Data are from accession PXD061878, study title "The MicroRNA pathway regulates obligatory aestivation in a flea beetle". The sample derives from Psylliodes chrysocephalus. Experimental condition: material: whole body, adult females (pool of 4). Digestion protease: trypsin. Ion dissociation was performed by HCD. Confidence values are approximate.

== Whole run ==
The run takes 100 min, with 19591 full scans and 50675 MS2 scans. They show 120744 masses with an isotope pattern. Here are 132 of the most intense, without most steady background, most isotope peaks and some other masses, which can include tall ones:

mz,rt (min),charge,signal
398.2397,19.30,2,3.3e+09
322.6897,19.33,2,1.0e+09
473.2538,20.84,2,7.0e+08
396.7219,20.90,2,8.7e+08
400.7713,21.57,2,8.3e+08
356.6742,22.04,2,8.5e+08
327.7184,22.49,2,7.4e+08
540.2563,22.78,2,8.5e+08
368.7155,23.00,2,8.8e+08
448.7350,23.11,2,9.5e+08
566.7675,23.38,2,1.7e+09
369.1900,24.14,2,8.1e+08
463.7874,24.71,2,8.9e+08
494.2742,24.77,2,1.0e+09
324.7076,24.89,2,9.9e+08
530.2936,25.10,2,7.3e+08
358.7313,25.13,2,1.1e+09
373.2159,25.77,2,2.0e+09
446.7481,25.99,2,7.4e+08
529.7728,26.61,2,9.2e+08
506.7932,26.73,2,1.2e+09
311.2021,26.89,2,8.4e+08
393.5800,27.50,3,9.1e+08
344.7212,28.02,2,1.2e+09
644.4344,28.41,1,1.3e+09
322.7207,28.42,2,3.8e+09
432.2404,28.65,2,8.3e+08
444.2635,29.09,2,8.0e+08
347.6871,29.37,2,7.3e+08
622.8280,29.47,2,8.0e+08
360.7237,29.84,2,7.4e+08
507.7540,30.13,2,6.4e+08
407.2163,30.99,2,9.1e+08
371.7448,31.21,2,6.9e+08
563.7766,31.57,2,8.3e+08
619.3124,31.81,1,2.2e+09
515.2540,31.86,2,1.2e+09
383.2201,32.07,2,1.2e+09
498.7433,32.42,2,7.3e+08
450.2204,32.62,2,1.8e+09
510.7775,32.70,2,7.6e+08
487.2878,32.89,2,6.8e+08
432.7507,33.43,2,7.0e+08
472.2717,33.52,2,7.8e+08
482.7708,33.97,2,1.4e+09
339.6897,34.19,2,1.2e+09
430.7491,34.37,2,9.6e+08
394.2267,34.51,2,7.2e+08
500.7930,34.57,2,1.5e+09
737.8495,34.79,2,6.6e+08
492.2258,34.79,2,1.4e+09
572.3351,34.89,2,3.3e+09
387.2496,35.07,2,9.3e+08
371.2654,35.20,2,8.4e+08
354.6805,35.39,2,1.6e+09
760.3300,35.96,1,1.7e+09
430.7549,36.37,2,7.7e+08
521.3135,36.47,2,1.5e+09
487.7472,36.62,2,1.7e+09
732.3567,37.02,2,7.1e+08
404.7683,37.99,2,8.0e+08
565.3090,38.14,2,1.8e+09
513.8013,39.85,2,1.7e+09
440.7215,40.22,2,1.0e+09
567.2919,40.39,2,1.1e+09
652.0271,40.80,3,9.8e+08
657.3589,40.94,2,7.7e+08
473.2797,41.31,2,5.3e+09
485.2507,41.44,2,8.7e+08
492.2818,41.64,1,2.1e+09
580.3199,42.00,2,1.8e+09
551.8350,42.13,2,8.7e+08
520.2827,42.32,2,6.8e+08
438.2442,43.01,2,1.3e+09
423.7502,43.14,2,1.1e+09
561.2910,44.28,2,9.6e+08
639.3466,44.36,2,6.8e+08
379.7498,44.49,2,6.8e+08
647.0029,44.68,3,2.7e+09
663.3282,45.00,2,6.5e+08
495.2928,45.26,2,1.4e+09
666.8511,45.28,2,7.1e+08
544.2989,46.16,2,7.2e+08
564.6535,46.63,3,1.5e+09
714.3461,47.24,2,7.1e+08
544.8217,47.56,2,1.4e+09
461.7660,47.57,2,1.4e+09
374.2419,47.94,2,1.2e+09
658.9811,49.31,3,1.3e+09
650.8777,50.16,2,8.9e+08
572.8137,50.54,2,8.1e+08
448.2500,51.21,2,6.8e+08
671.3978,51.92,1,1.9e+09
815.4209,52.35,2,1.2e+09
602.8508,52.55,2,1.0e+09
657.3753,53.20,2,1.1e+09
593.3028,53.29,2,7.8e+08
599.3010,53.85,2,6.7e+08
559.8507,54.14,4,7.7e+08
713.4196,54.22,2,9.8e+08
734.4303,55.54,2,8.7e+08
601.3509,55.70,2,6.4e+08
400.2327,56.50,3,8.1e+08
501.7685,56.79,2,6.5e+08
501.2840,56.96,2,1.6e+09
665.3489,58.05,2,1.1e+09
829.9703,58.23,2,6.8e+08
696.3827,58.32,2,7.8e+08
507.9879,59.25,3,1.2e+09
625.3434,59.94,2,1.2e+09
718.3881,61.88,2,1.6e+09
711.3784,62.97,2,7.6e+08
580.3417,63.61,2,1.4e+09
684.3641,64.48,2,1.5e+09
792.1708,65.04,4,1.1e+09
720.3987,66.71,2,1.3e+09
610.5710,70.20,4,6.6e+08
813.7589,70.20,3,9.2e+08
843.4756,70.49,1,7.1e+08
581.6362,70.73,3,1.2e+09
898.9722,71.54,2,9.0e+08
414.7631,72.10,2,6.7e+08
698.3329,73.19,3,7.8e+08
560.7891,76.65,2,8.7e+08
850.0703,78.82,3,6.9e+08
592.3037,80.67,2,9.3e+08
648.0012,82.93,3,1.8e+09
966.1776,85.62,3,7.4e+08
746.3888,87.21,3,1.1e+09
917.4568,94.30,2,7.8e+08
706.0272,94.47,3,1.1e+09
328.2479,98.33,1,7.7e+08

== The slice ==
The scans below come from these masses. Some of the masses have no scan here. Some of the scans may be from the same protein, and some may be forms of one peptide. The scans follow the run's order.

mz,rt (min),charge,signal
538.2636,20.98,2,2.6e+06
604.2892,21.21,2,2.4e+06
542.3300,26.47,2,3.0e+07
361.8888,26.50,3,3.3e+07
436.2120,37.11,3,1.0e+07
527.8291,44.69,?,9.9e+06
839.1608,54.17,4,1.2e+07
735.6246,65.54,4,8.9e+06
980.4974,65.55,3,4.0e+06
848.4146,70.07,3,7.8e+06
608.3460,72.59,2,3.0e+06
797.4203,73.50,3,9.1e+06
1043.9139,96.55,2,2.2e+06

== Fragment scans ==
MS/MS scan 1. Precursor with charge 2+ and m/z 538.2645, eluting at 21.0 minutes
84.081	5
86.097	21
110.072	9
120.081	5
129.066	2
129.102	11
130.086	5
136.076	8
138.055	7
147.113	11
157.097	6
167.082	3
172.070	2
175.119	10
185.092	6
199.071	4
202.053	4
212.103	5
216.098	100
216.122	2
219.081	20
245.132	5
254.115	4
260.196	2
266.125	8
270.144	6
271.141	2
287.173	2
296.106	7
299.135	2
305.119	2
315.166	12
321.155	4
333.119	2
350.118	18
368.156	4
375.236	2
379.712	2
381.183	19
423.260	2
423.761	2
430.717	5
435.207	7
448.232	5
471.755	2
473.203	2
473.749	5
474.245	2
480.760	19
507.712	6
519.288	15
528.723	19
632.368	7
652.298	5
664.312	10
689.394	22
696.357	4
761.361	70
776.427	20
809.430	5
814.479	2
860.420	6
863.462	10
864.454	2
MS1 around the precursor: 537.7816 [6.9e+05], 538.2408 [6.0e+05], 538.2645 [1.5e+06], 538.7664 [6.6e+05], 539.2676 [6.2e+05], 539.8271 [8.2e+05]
Interpreted peaks: y1 = 175.119; y3 = 448.232; y5 = 664.312; y6 = 761.361; y6 2+ = 381.183; y7 = 860.420; y7 2+ = 430.717; b2 = 216.098; b3 = 315.166; b2-NH3 = 199.071; a3 = 287.173; int. PS-CO = 157.097; int. PS-H2O = 167.082; int. PS = 185.092; immonium L/I = 86.097
Proposed peptide: TNVPSELC[Carbamidomethyl]R
P(correct): 98%
Protein: Eukaryotic translation initiation factor 3 subunit C (PSYICH_LOCUS3483, A0A9P0CEL0)
Probable second peptide in the scan: GGPSSGLGSSLR, 2+, precursor 537.78. Ions: b3 = 212.103; b4 = 299.135; y3 = 375.236; y5 = 519.288; y6 = 632.368; y7 = 689.394; y8 = 776.427; y9 = 863.462

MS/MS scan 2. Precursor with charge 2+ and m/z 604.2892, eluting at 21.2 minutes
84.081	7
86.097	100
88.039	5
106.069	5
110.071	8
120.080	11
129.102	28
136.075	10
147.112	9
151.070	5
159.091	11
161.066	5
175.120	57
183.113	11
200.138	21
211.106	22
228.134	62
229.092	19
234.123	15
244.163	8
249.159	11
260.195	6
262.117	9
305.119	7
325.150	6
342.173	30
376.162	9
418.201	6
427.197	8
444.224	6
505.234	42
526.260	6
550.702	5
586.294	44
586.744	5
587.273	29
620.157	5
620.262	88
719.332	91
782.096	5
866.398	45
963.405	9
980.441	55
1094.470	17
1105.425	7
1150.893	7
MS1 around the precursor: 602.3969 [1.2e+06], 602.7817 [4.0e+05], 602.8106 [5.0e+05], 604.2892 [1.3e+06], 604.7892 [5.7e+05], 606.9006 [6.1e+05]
Interpreted peaks: y1 = 175.120; y3 = 418.201; y4 = 505.234; y5 = 620.262; y6 = 719.332; y7 = 866.398; y8 = 980.441; y9 = 1094.470; b2 = 228.134; b3 = 342.173; y8-NH3 = 963.405; b2-NH3 = 211.106; b3-NH3 = 325.150; a2 = 200.138; int. NN = 229.092; int. NF-CO = 234.123; int. NF = 262.117; int. NNF = 376.162; immonium L/I = 86.097; immonium D = 88.039; immonium F = 120.080
Proposed peptide: INNFVDSNER
P(correct): 99%
Protein: Eukaryotic translation initiation factor 3 subunit C (PSYICH_LOCUS3483, A0A9P0CEL0)

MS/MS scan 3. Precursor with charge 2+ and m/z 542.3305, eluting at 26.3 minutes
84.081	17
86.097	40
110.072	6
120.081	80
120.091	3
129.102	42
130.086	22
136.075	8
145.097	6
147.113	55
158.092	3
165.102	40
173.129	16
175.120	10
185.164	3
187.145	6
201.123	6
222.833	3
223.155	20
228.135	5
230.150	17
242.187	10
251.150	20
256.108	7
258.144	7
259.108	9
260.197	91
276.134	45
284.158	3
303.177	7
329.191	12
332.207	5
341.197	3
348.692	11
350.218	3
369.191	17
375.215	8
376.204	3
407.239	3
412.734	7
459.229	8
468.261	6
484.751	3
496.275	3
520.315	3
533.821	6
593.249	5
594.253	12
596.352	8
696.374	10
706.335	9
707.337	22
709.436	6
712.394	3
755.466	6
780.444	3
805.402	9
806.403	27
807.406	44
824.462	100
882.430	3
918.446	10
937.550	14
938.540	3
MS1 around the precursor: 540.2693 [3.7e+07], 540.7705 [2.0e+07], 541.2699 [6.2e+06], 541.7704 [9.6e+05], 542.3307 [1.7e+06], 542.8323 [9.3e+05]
Interpreted peaks: y1 = 147.113; y2 = 260.197; y7 = 755.466; b3 = 329.191; b6 = 596.352; b7 = 709.436; b8 = 824.462; b8 2+ = 412.734; b9 = 937.550; y1-H2O = 129.102; y1-NH3 = 130.086; y2-H2O = 242.187; a2 = 145.097; p-NH3 2+ = 533.821; int. PGLLD = 496.275; immonium K-NH3 = 84.081; immonium L/I = 86.097
Proposed peptide: TARPGLLDLK
P(correct): 98%
Protein: ACB domain-containing protein (PSYICH_LOCUS15095, A0A9P0GNR4)

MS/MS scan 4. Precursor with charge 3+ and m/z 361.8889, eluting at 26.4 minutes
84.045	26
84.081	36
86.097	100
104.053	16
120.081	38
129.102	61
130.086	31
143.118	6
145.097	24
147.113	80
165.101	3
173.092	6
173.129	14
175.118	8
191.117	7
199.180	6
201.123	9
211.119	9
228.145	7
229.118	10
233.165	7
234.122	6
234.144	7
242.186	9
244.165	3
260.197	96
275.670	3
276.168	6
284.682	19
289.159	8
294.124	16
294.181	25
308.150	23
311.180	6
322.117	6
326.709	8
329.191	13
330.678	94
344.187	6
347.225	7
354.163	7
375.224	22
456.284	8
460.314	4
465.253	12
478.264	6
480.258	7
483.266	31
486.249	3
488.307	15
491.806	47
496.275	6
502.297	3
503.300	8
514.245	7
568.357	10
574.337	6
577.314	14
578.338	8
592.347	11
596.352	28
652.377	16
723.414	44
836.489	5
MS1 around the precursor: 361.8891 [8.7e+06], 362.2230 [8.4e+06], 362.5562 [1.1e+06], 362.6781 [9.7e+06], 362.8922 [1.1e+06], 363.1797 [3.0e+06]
The same neutral mass as scan 3, at another charge and at about the same time. Shared peaks include scan 3's b3, b6, y1 and y2.
Interpreted peaks: y1 = 147.113; y2 = 260.197; y3 = 375.224; y4 = 488.307; y8 2+ = 456.284; y9 2+ = 491.806; b2 = 173.092; b3 = 329.191; b3 2+ = 165.101; b5 = 483.266; b6 = 596.352; y1-H2O = 129.102; y1-NH3 = 130.086; y2-H2O = 242.186; b3-H2O = 311.180; b5-H2O = 465.253; b6-H2O = 578.338; a2 = 145.097; a6 = 568.357; int. LD-CO = 201.123; int. AR = 228.145; int. LD = 229.118; int. PGLLD = 496.275; immonium K-NH3 = 84.081; immonium L/I = 86.097
Proposed peptide: TARPGLLDLK
P(correct): 99%
Protein: ACB domain-containing protein (PSYICH_LOCUS15095, A0A9P0GNR4)

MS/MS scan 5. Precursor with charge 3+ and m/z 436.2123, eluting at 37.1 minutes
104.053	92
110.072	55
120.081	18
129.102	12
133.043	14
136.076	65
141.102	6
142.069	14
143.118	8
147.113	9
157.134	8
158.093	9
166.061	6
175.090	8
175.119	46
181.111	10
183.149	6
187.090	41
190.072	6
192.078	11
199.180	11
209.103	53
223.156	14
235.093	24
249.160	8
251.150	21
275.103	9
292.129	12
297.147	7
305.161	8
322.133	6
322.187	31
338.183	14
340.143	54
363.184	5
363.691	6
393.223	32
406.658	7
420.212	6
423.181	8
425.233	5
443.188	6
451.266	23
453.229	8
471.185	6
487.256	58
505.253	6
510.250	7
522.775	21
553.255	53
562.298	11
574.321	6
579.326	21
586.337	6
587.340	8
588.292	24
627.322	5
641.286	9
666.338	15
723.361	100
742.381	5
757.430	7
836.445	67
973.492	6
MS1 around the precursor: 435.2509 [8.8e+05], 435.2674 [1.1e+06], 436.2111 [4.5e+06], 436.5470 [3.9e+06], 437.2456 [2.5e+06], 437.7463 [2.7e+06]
Interpreted peaks: y1 = 175.119; y2 = 322.187; y3 = 393.223; y4 = 553.255; y5 = 666.338; y6 = 723.361; y7 = 836.445; y8 2+ = 487.256; y9 2+ = 522.775; y10 2+ = 588.292; b4 = 471.185; b6 = 641.286; y1-NH3 = 158.093; y2-NH3 = 305.161; a2 = 235.093; a4 = 443.188; int. AH = 209.103; int. HL-CO = 223.156; int. HL = 251.150; int. MAH = 340.143; int. MAHL = 453.229; immonium M = 104.053; immonium H = 110.072; immonium F = 120.081; immonium C(cam) = 133.043
Proposed peptide: MMAHLGLC[Carbamidomethyl]AFR
P(correct): 99%
Protein: Eukaryotic translation initiation factor 3 subunit C (PSYICH_LOCUS3483, A0A9P0CEL0)

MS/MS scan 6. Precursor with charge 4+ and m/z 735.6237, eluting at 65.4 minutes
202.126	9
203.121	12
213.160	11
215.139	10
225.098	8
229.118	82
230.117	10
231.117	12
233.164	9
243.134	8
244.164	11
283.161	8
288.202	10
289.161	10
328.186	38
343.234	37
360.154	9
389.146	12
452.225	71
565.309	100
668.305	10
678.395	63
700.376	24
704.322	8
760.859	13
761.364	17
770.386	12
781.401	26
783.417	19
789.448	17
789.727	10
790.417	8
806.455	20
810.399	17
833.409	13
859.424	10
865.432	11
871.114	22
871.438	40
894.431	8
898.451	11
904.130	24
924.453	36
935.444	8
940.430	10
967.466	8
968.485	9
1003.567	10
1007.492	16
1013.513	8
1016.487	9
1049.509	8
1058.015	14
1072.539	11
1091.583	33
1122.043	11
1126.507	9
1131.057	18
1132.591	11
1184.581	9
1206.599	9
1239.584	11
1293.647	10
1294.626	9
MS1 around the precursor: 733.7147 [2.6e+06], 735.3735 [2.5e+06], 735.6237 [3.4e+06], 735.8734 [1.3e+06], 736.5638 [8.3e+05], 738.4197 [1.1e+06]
Interpreted peaks: y2 = 289.161; y3 = 452.225; y4 = 565.309; y4 2+ = 283.161; y5 = 678.395; y6 = 806.455; y9 = 1091.583; y10 = 1206.599; y11 = 1293.647; y20 3+ = 789.727; y21 3+ = 833.409; y22 3+ = 871.114; y23 3+ = 904.130; b2 = 229.118; b3 = 328.186; b16 2+ = 924.453; b18 2+ = 1016.487; b20 2+ = 1131.057; b18-H2O 2+ = 1007.492; b19-H2O 2+ = 1058.015; b20-H2O 2+ = 1122.043; int. LV = 213.160; int. TI = 215.139; int. SH = 225.098
Proposed peptide: DLVLMSHLQETIQHSDPSTQILYNR with an M+1 precursor
P(correct): 98%
Protein: Eukaryotic translation initiation factor 3 subunit C (PSYICH_LOCUS3483, A0A9P0CEL0)

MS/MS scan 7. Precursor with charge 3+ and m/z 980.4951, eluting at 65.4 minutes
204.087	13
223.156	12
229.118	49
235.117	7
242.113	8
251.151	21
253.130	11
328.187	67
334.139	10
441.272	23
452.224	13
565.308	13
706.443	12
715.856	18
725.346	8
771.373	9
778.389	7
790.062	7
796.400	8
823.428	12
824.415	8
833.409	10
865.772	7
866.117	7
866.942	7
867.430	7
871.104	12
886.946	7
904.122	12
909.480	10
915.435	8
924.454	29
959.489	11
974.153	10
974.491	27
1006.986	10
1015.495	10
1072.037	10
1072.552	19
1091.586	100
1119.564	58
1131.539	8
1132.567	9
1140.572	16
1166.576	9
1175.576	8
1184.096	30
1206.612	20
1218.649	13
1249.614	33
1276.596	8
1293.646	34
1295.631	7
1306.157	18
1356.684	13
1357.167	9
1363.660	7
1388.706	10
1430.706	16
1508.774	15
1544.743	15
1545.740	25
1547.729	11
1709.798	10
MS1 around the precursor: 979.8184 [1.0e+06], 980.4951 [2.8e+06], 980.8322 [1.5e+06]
Interpreted peaks: y3 = 452.224; y4 = 565.308; y9 = 1091.586; y10 = 1206.612; y11 = 1293.646; y12 = 1430.706; y12 2+ = 715.856; y15 2+ = 886.946; y17 2+ = 1015.495; y18 2+ = 1072.037; y19 2+ = 1140.572; y20 2+ = 1184.096; y21 2+ = 1249.614; y22 2+ = 1306.157; y22 3+ = 871.104; y23 3+ = 904.122; b2 = 229.118; b3 = 328.187; b4 = 441.272; b7 = 796.400; b8 = 909.480; b10 = 1166.576; b13 = 1508.774; b14 2+ = 823.428; b15 2+ = 866.942; b16 2+ = 924.454; y11-NH3 = 1276.596; y13-NH3 2+ = 771.373; y17-NH3 2+ = 1006.986; y20-NH3 2+ = 1175.576; b7-H2O = 778.389; b16-H2O 2+ = 915.435; p-H2O 3+ = 974.153; p-NH3 3+ = 974.491; int. HL-CO = 223.156; int. HL = 251.151
Proposed peptide: DLVLMSHLQETIQHSDPSTQILYNR with an M+1 precursor
P(correct): 99%
Protein: Eukaryotic translation initiation factor 3 subunit C (PSYICH_LOCUS3483, A0A9P0CEL0)

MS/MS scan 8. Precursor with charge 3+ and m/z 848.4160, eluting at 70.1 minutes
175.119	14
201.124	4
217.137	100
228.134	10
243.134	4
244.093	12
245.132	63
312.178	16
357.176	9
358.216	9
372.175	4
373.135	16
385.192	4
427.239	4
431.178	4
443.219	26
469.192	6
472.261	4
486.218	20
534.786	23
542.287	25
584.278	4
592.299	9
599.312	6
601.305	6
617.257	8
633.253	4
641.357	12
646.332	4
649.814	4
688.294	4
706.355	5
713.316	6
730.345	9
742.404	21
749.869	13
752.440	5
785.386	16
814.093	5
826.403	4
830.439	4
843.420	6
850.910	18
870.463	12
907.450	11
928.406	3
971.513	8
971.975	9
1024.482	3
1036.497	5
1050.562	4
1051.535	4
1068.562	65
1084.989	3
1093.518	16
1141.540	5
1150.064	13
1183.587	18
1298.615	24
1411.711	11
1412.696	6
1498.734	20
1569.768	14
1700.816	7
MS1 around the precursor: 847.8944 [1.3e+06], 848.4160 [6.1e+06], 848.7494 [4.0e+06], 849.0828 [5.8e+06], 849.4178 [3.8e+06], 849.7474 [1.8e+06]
Interpreted peaks: y1 = 175.119; y2 = 312.178; y3 = 443.219; y4 = 542.287; y5 = 641.357; y6 = 742.404; y7 = 870.463; y8 = 971.513; y9 = 1068.562; y9 2+ = 534.786; y10 = 1183.587; y10 2+ = 592.299; y11 = 1298.615; y11 2+ = 649.814; y12 = 1411.711; y12 2+ = 706.355; y13 = 1498.734; y13 2+ = 749.869; y14 = 1569.768; y14 2+ = 785.386; y15 = 1700.816; y15 2+ = 850.910; y16 2+ = 907.450; y17 2+ = 971.975; y18 2+ = 1036.497; y19 2+ = 1093.518; y20 2+ = 1150.064; b2 = 245.132; b3 = 358.216; b4 = 472.261; b5 = 601.305; b6 = 730.345; b7 = 843.420; y9-H2O = 1050.562; y9-NH3 = 1051.535; y20-NH3 2+ = 1141.540; b5-NH3 = 584.278; b6-NH3 = 713.316; b7-NH3 = 826.403; a2 = 217.137; int. SL = 201.124; int. IN = 228.134; int. EL = 243.134; int. NE = 244.093; int. INE = 357.176; int. EEL = 372.175; int. NEE = 373.135; int. SLDD = 431.178; int. INEE = 486.218
Proposed peptide: MIINEELMASLDDPTQTVVMHR
P(correct): 99%
Protein: Eukaryotic translation initiation factor 3 subunit C (PSYICH_LOCUS3483, A0A9P0CEL0)

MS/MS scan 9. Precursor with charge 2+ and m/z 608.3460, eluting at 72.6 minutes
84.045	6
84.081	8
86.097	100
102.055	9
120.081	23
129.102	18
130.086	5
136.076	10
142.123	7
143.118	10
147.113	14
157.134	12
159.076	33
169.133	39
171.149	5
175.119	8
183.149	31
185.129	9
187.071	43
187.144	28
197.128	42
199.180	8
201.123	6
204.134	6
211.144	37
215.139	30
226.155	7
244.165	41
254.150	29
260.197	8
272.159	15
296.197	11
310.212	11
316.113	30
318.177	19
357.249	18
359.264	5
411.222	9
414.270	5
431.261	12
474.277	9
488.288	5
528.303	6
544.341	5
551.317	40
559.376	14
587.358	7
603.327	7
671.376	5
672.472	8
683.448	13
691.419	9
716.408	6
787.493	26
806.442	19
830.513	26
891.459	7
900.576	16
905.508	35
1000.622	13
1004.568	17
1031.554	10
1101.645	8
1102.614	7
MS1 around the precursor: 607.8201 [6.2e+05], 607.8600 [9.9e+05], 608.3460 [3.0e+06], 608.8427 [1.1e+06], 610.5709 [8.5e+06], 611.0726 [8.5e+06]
Interpreted peaks: y1 = 147.113; y2 = 260.197; y3 = 359.264; y5 = 559.376; y7 = 787.493; y8 = 900.576; b2 = 187.071; b3 = 316.113; y1-H2O = 129.102; y1-NH3 = 130.086; a2 = 159.076; immonium E-H2O = 84.045; immonium K-NH3 = 84.081; immonium L/I = 86.097; immonium E = 102.055
Proposed peptide: DAEIDLSLVIK
P(correct): 99%
Protein: Eukaryotic translation initiation factor 3 subunit C (PSYICH_LOCUS3483, A0A9P0CEL0)
Probable second peptide in the scan: LPVVDFILNGK, 2+, precursor 607.86. Ions: y2 = 204.134; b2 = 211.144; b3 = 310.212; y3 = 318.177; y4 = 431.261; y5 = 544.341; b6 = 671.376; y7 = 806.442; y8 = 905.508

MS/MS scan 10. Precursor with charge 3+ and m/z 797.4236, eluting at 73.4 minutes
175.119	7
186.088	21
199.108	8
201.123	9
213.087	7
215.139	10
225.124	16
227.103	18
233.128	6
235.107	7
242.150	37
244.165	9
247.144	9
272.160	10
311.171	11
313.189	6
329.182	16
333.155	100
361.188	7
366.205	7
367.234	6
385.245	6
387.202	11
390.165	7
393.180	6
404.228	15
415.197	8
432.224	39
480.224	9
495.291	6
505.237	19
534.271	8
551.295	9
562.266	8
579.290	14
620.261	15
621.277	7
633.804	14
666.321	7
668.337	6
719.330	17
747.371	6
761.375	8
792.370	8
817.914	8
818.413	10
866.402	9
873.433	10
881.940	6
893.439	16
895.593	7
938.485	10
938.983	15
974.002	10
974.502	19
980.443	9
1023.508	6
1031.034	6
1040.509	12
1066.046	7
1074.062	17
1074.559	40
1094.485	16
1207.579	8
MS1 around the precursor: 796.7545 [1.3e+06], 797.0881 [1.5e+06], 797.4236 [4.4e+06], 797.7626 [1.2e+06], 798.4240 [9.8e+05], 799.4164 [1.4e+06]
Interpreted peaks: y1 = 175.119; y4 = 505.237; y5 = 620.261; y6 = 719.330; y7 = 866.402; y8 = 980.443; y9 = 1094.485; y10 = 1207.579; y11 2+ = 668.337; y13 2+ = 761.375; y14 2+ = 817.914; y15 2+ = 881.940; y16 2+ = 938.485; y17 2+ = 974.002; y19 2+ = 1074.062; b2 = 242.150; b3 = 329.182; y15-NH3 2+ = 873.433; b2-NH3 = 225.124; b3-H2O = 311.171; b5-H2O = 495.291; int. SLA = 272.160; int. ALQ = 313.189; int. NFV = 361.188; int. SLAL = 385.245; y14 2+ M+1 = 818.413; y16 2+ M+1 = 938.983; y17 2+ M+1 = 974.502; y19 2+ M+1 = 1074.559
Proposed peptide: LQSLALQLADKINNFVDSNER with an M+2 precursor
P(correct): 99%
Protein: Eukaryotic translation initiation factor 3 subunit C (PSYICH_LOCUS3483, A0A9P0CEL0)

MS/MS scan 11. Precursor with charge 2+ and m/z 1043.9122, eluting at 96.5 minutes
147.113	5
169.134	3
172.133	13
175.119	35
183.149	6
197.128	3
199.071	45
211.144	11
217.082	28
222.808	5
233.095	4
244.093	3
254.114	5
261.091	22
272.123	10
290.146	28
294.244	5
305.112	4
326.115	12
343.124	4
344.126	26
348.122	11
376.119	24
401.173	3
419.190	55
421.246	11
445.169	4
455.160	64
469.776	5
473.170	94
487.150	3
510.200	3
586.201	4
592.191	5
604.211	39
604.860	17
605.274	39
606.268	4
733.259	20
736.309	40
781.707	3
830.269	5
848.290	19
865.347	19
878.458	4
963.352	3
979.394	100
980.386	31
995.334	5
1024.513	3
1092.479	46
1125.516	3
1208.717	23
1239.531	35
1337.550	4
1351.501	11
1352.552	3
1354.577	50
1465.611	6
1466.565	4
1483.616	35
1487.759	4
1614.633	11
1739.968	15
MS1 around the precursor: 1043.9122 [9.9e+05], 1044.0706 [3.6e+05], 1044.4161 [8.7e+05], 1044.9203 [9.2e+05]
Interpreted peaks: y1 = 175.119; y2 = 290.146; y3 = 419.190; y4 = 605.274; y5 = 736.309; y6 = 865.347; y7 = 979.394; y8 = 1092.479; y9 = 1239.531; y10 = 1354.577; y11 = 1483.616; y12 = 1614.633; b3 = 344.126; b4 = 473.170; b5 = 604.211; b6 = 733.259; b7 = 848.290; b8 = 995.334; b11 = 1351.501; y3-H2O = 401.173; y10-NH3 = 1337.550; y11-H2O = 1465.611; y11-NH3 = 1466.565; b3-H2O = 326.115; b4-H2O = 455.160; b5-H2O = 586.201; b7-H2O = 830.269; int. SE-H2O = 199.071; int. SE = 217.082; int. EM-CO = 233.095; int. NE = 244.093; int. EM = 261.091; int. SEM = 348.122; int. MED = 376.119
Proposed peptide: C[Pyro-carbamidomethyl]LSEMEDFINEMWEDR
P(correct): 70%
Protein: Eukaryotic translation initiation factor 3 subunit C (PSYICH_LOCUS3483, A0A9P0CEL0), if the peptide is right

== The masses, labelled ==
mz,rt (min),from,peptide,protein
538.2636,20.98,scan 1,TNVPSELC[Carbamidomethyl]R,Eukaryotic translation initiation factor 3 subunit C (A0A9P0CEL0)
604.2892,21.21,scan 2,INNFVDSNER,Eukaryotic translation initiation factor 3 subunit C (A0A9P0CEL0)
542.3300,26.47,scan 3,TARPGLLDLK,ACB domain-containing protein (A0A9P0GNR4)
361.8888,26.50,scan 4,TARPGLLDLK,ACB domain-containing protein (A0A9P0GNR4)
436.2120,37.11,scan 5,MMAHLGLC[Carbamidomethyl]AFR,Eukaryotic translation initiation factor 3 subunit C (A0A9P0CEL0)
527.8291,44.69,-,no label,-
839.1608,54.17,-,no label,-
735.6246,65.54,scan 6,DLVLMSHLQETIQHSDPSTQILYNR with an M+1 precursor,Eukaryotic translation initiation factor 3 subunit C (A0A9P0CEL0)
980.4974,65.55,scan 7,DLVLMSHLQETIQHSDPSTQILYNR with an M+1 precursor,Eukaryotic translation initiation factor 3 subunit C (A0A9P0CEL0)
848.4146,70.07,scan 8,MIINEELMASLDDPTQTVVMHR,Eukaryotic translation initiation factor 3 subunit C (A0A9P0CEL0)
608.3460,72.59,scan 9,DAEIDLSLVIK,Eukaryotic translation initiation factor 3 subunit C (A0A9P0CEL0)
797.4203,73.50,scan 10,LQSLALQLADKINNFVDSNER with an M+2 precursor,Eukaryotic translation initiation factor 3 subunit C (A0A9P0CEL0)
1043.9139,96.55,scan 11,C[Pyro-carbamidomethyl]LSEMEDFINEMWEDR (uncertain),"Eukaryotic translation initiation factor 3 subunit C (A0A9P0CEL0), if the peptide is right"

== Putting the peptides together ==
- Scans 1, 2, 5, 6, 7, 8, 9 and 10: 7 peptides of Eukaryotic translation initiation factor 3 subunit C (PSYICH_LOCUS3483, A0A9P0CEL0). These scans cover residues 303-313, 473-481, 558-593, 796-817 and 823-843 of its 896 residues. Scan 11 may belong here too.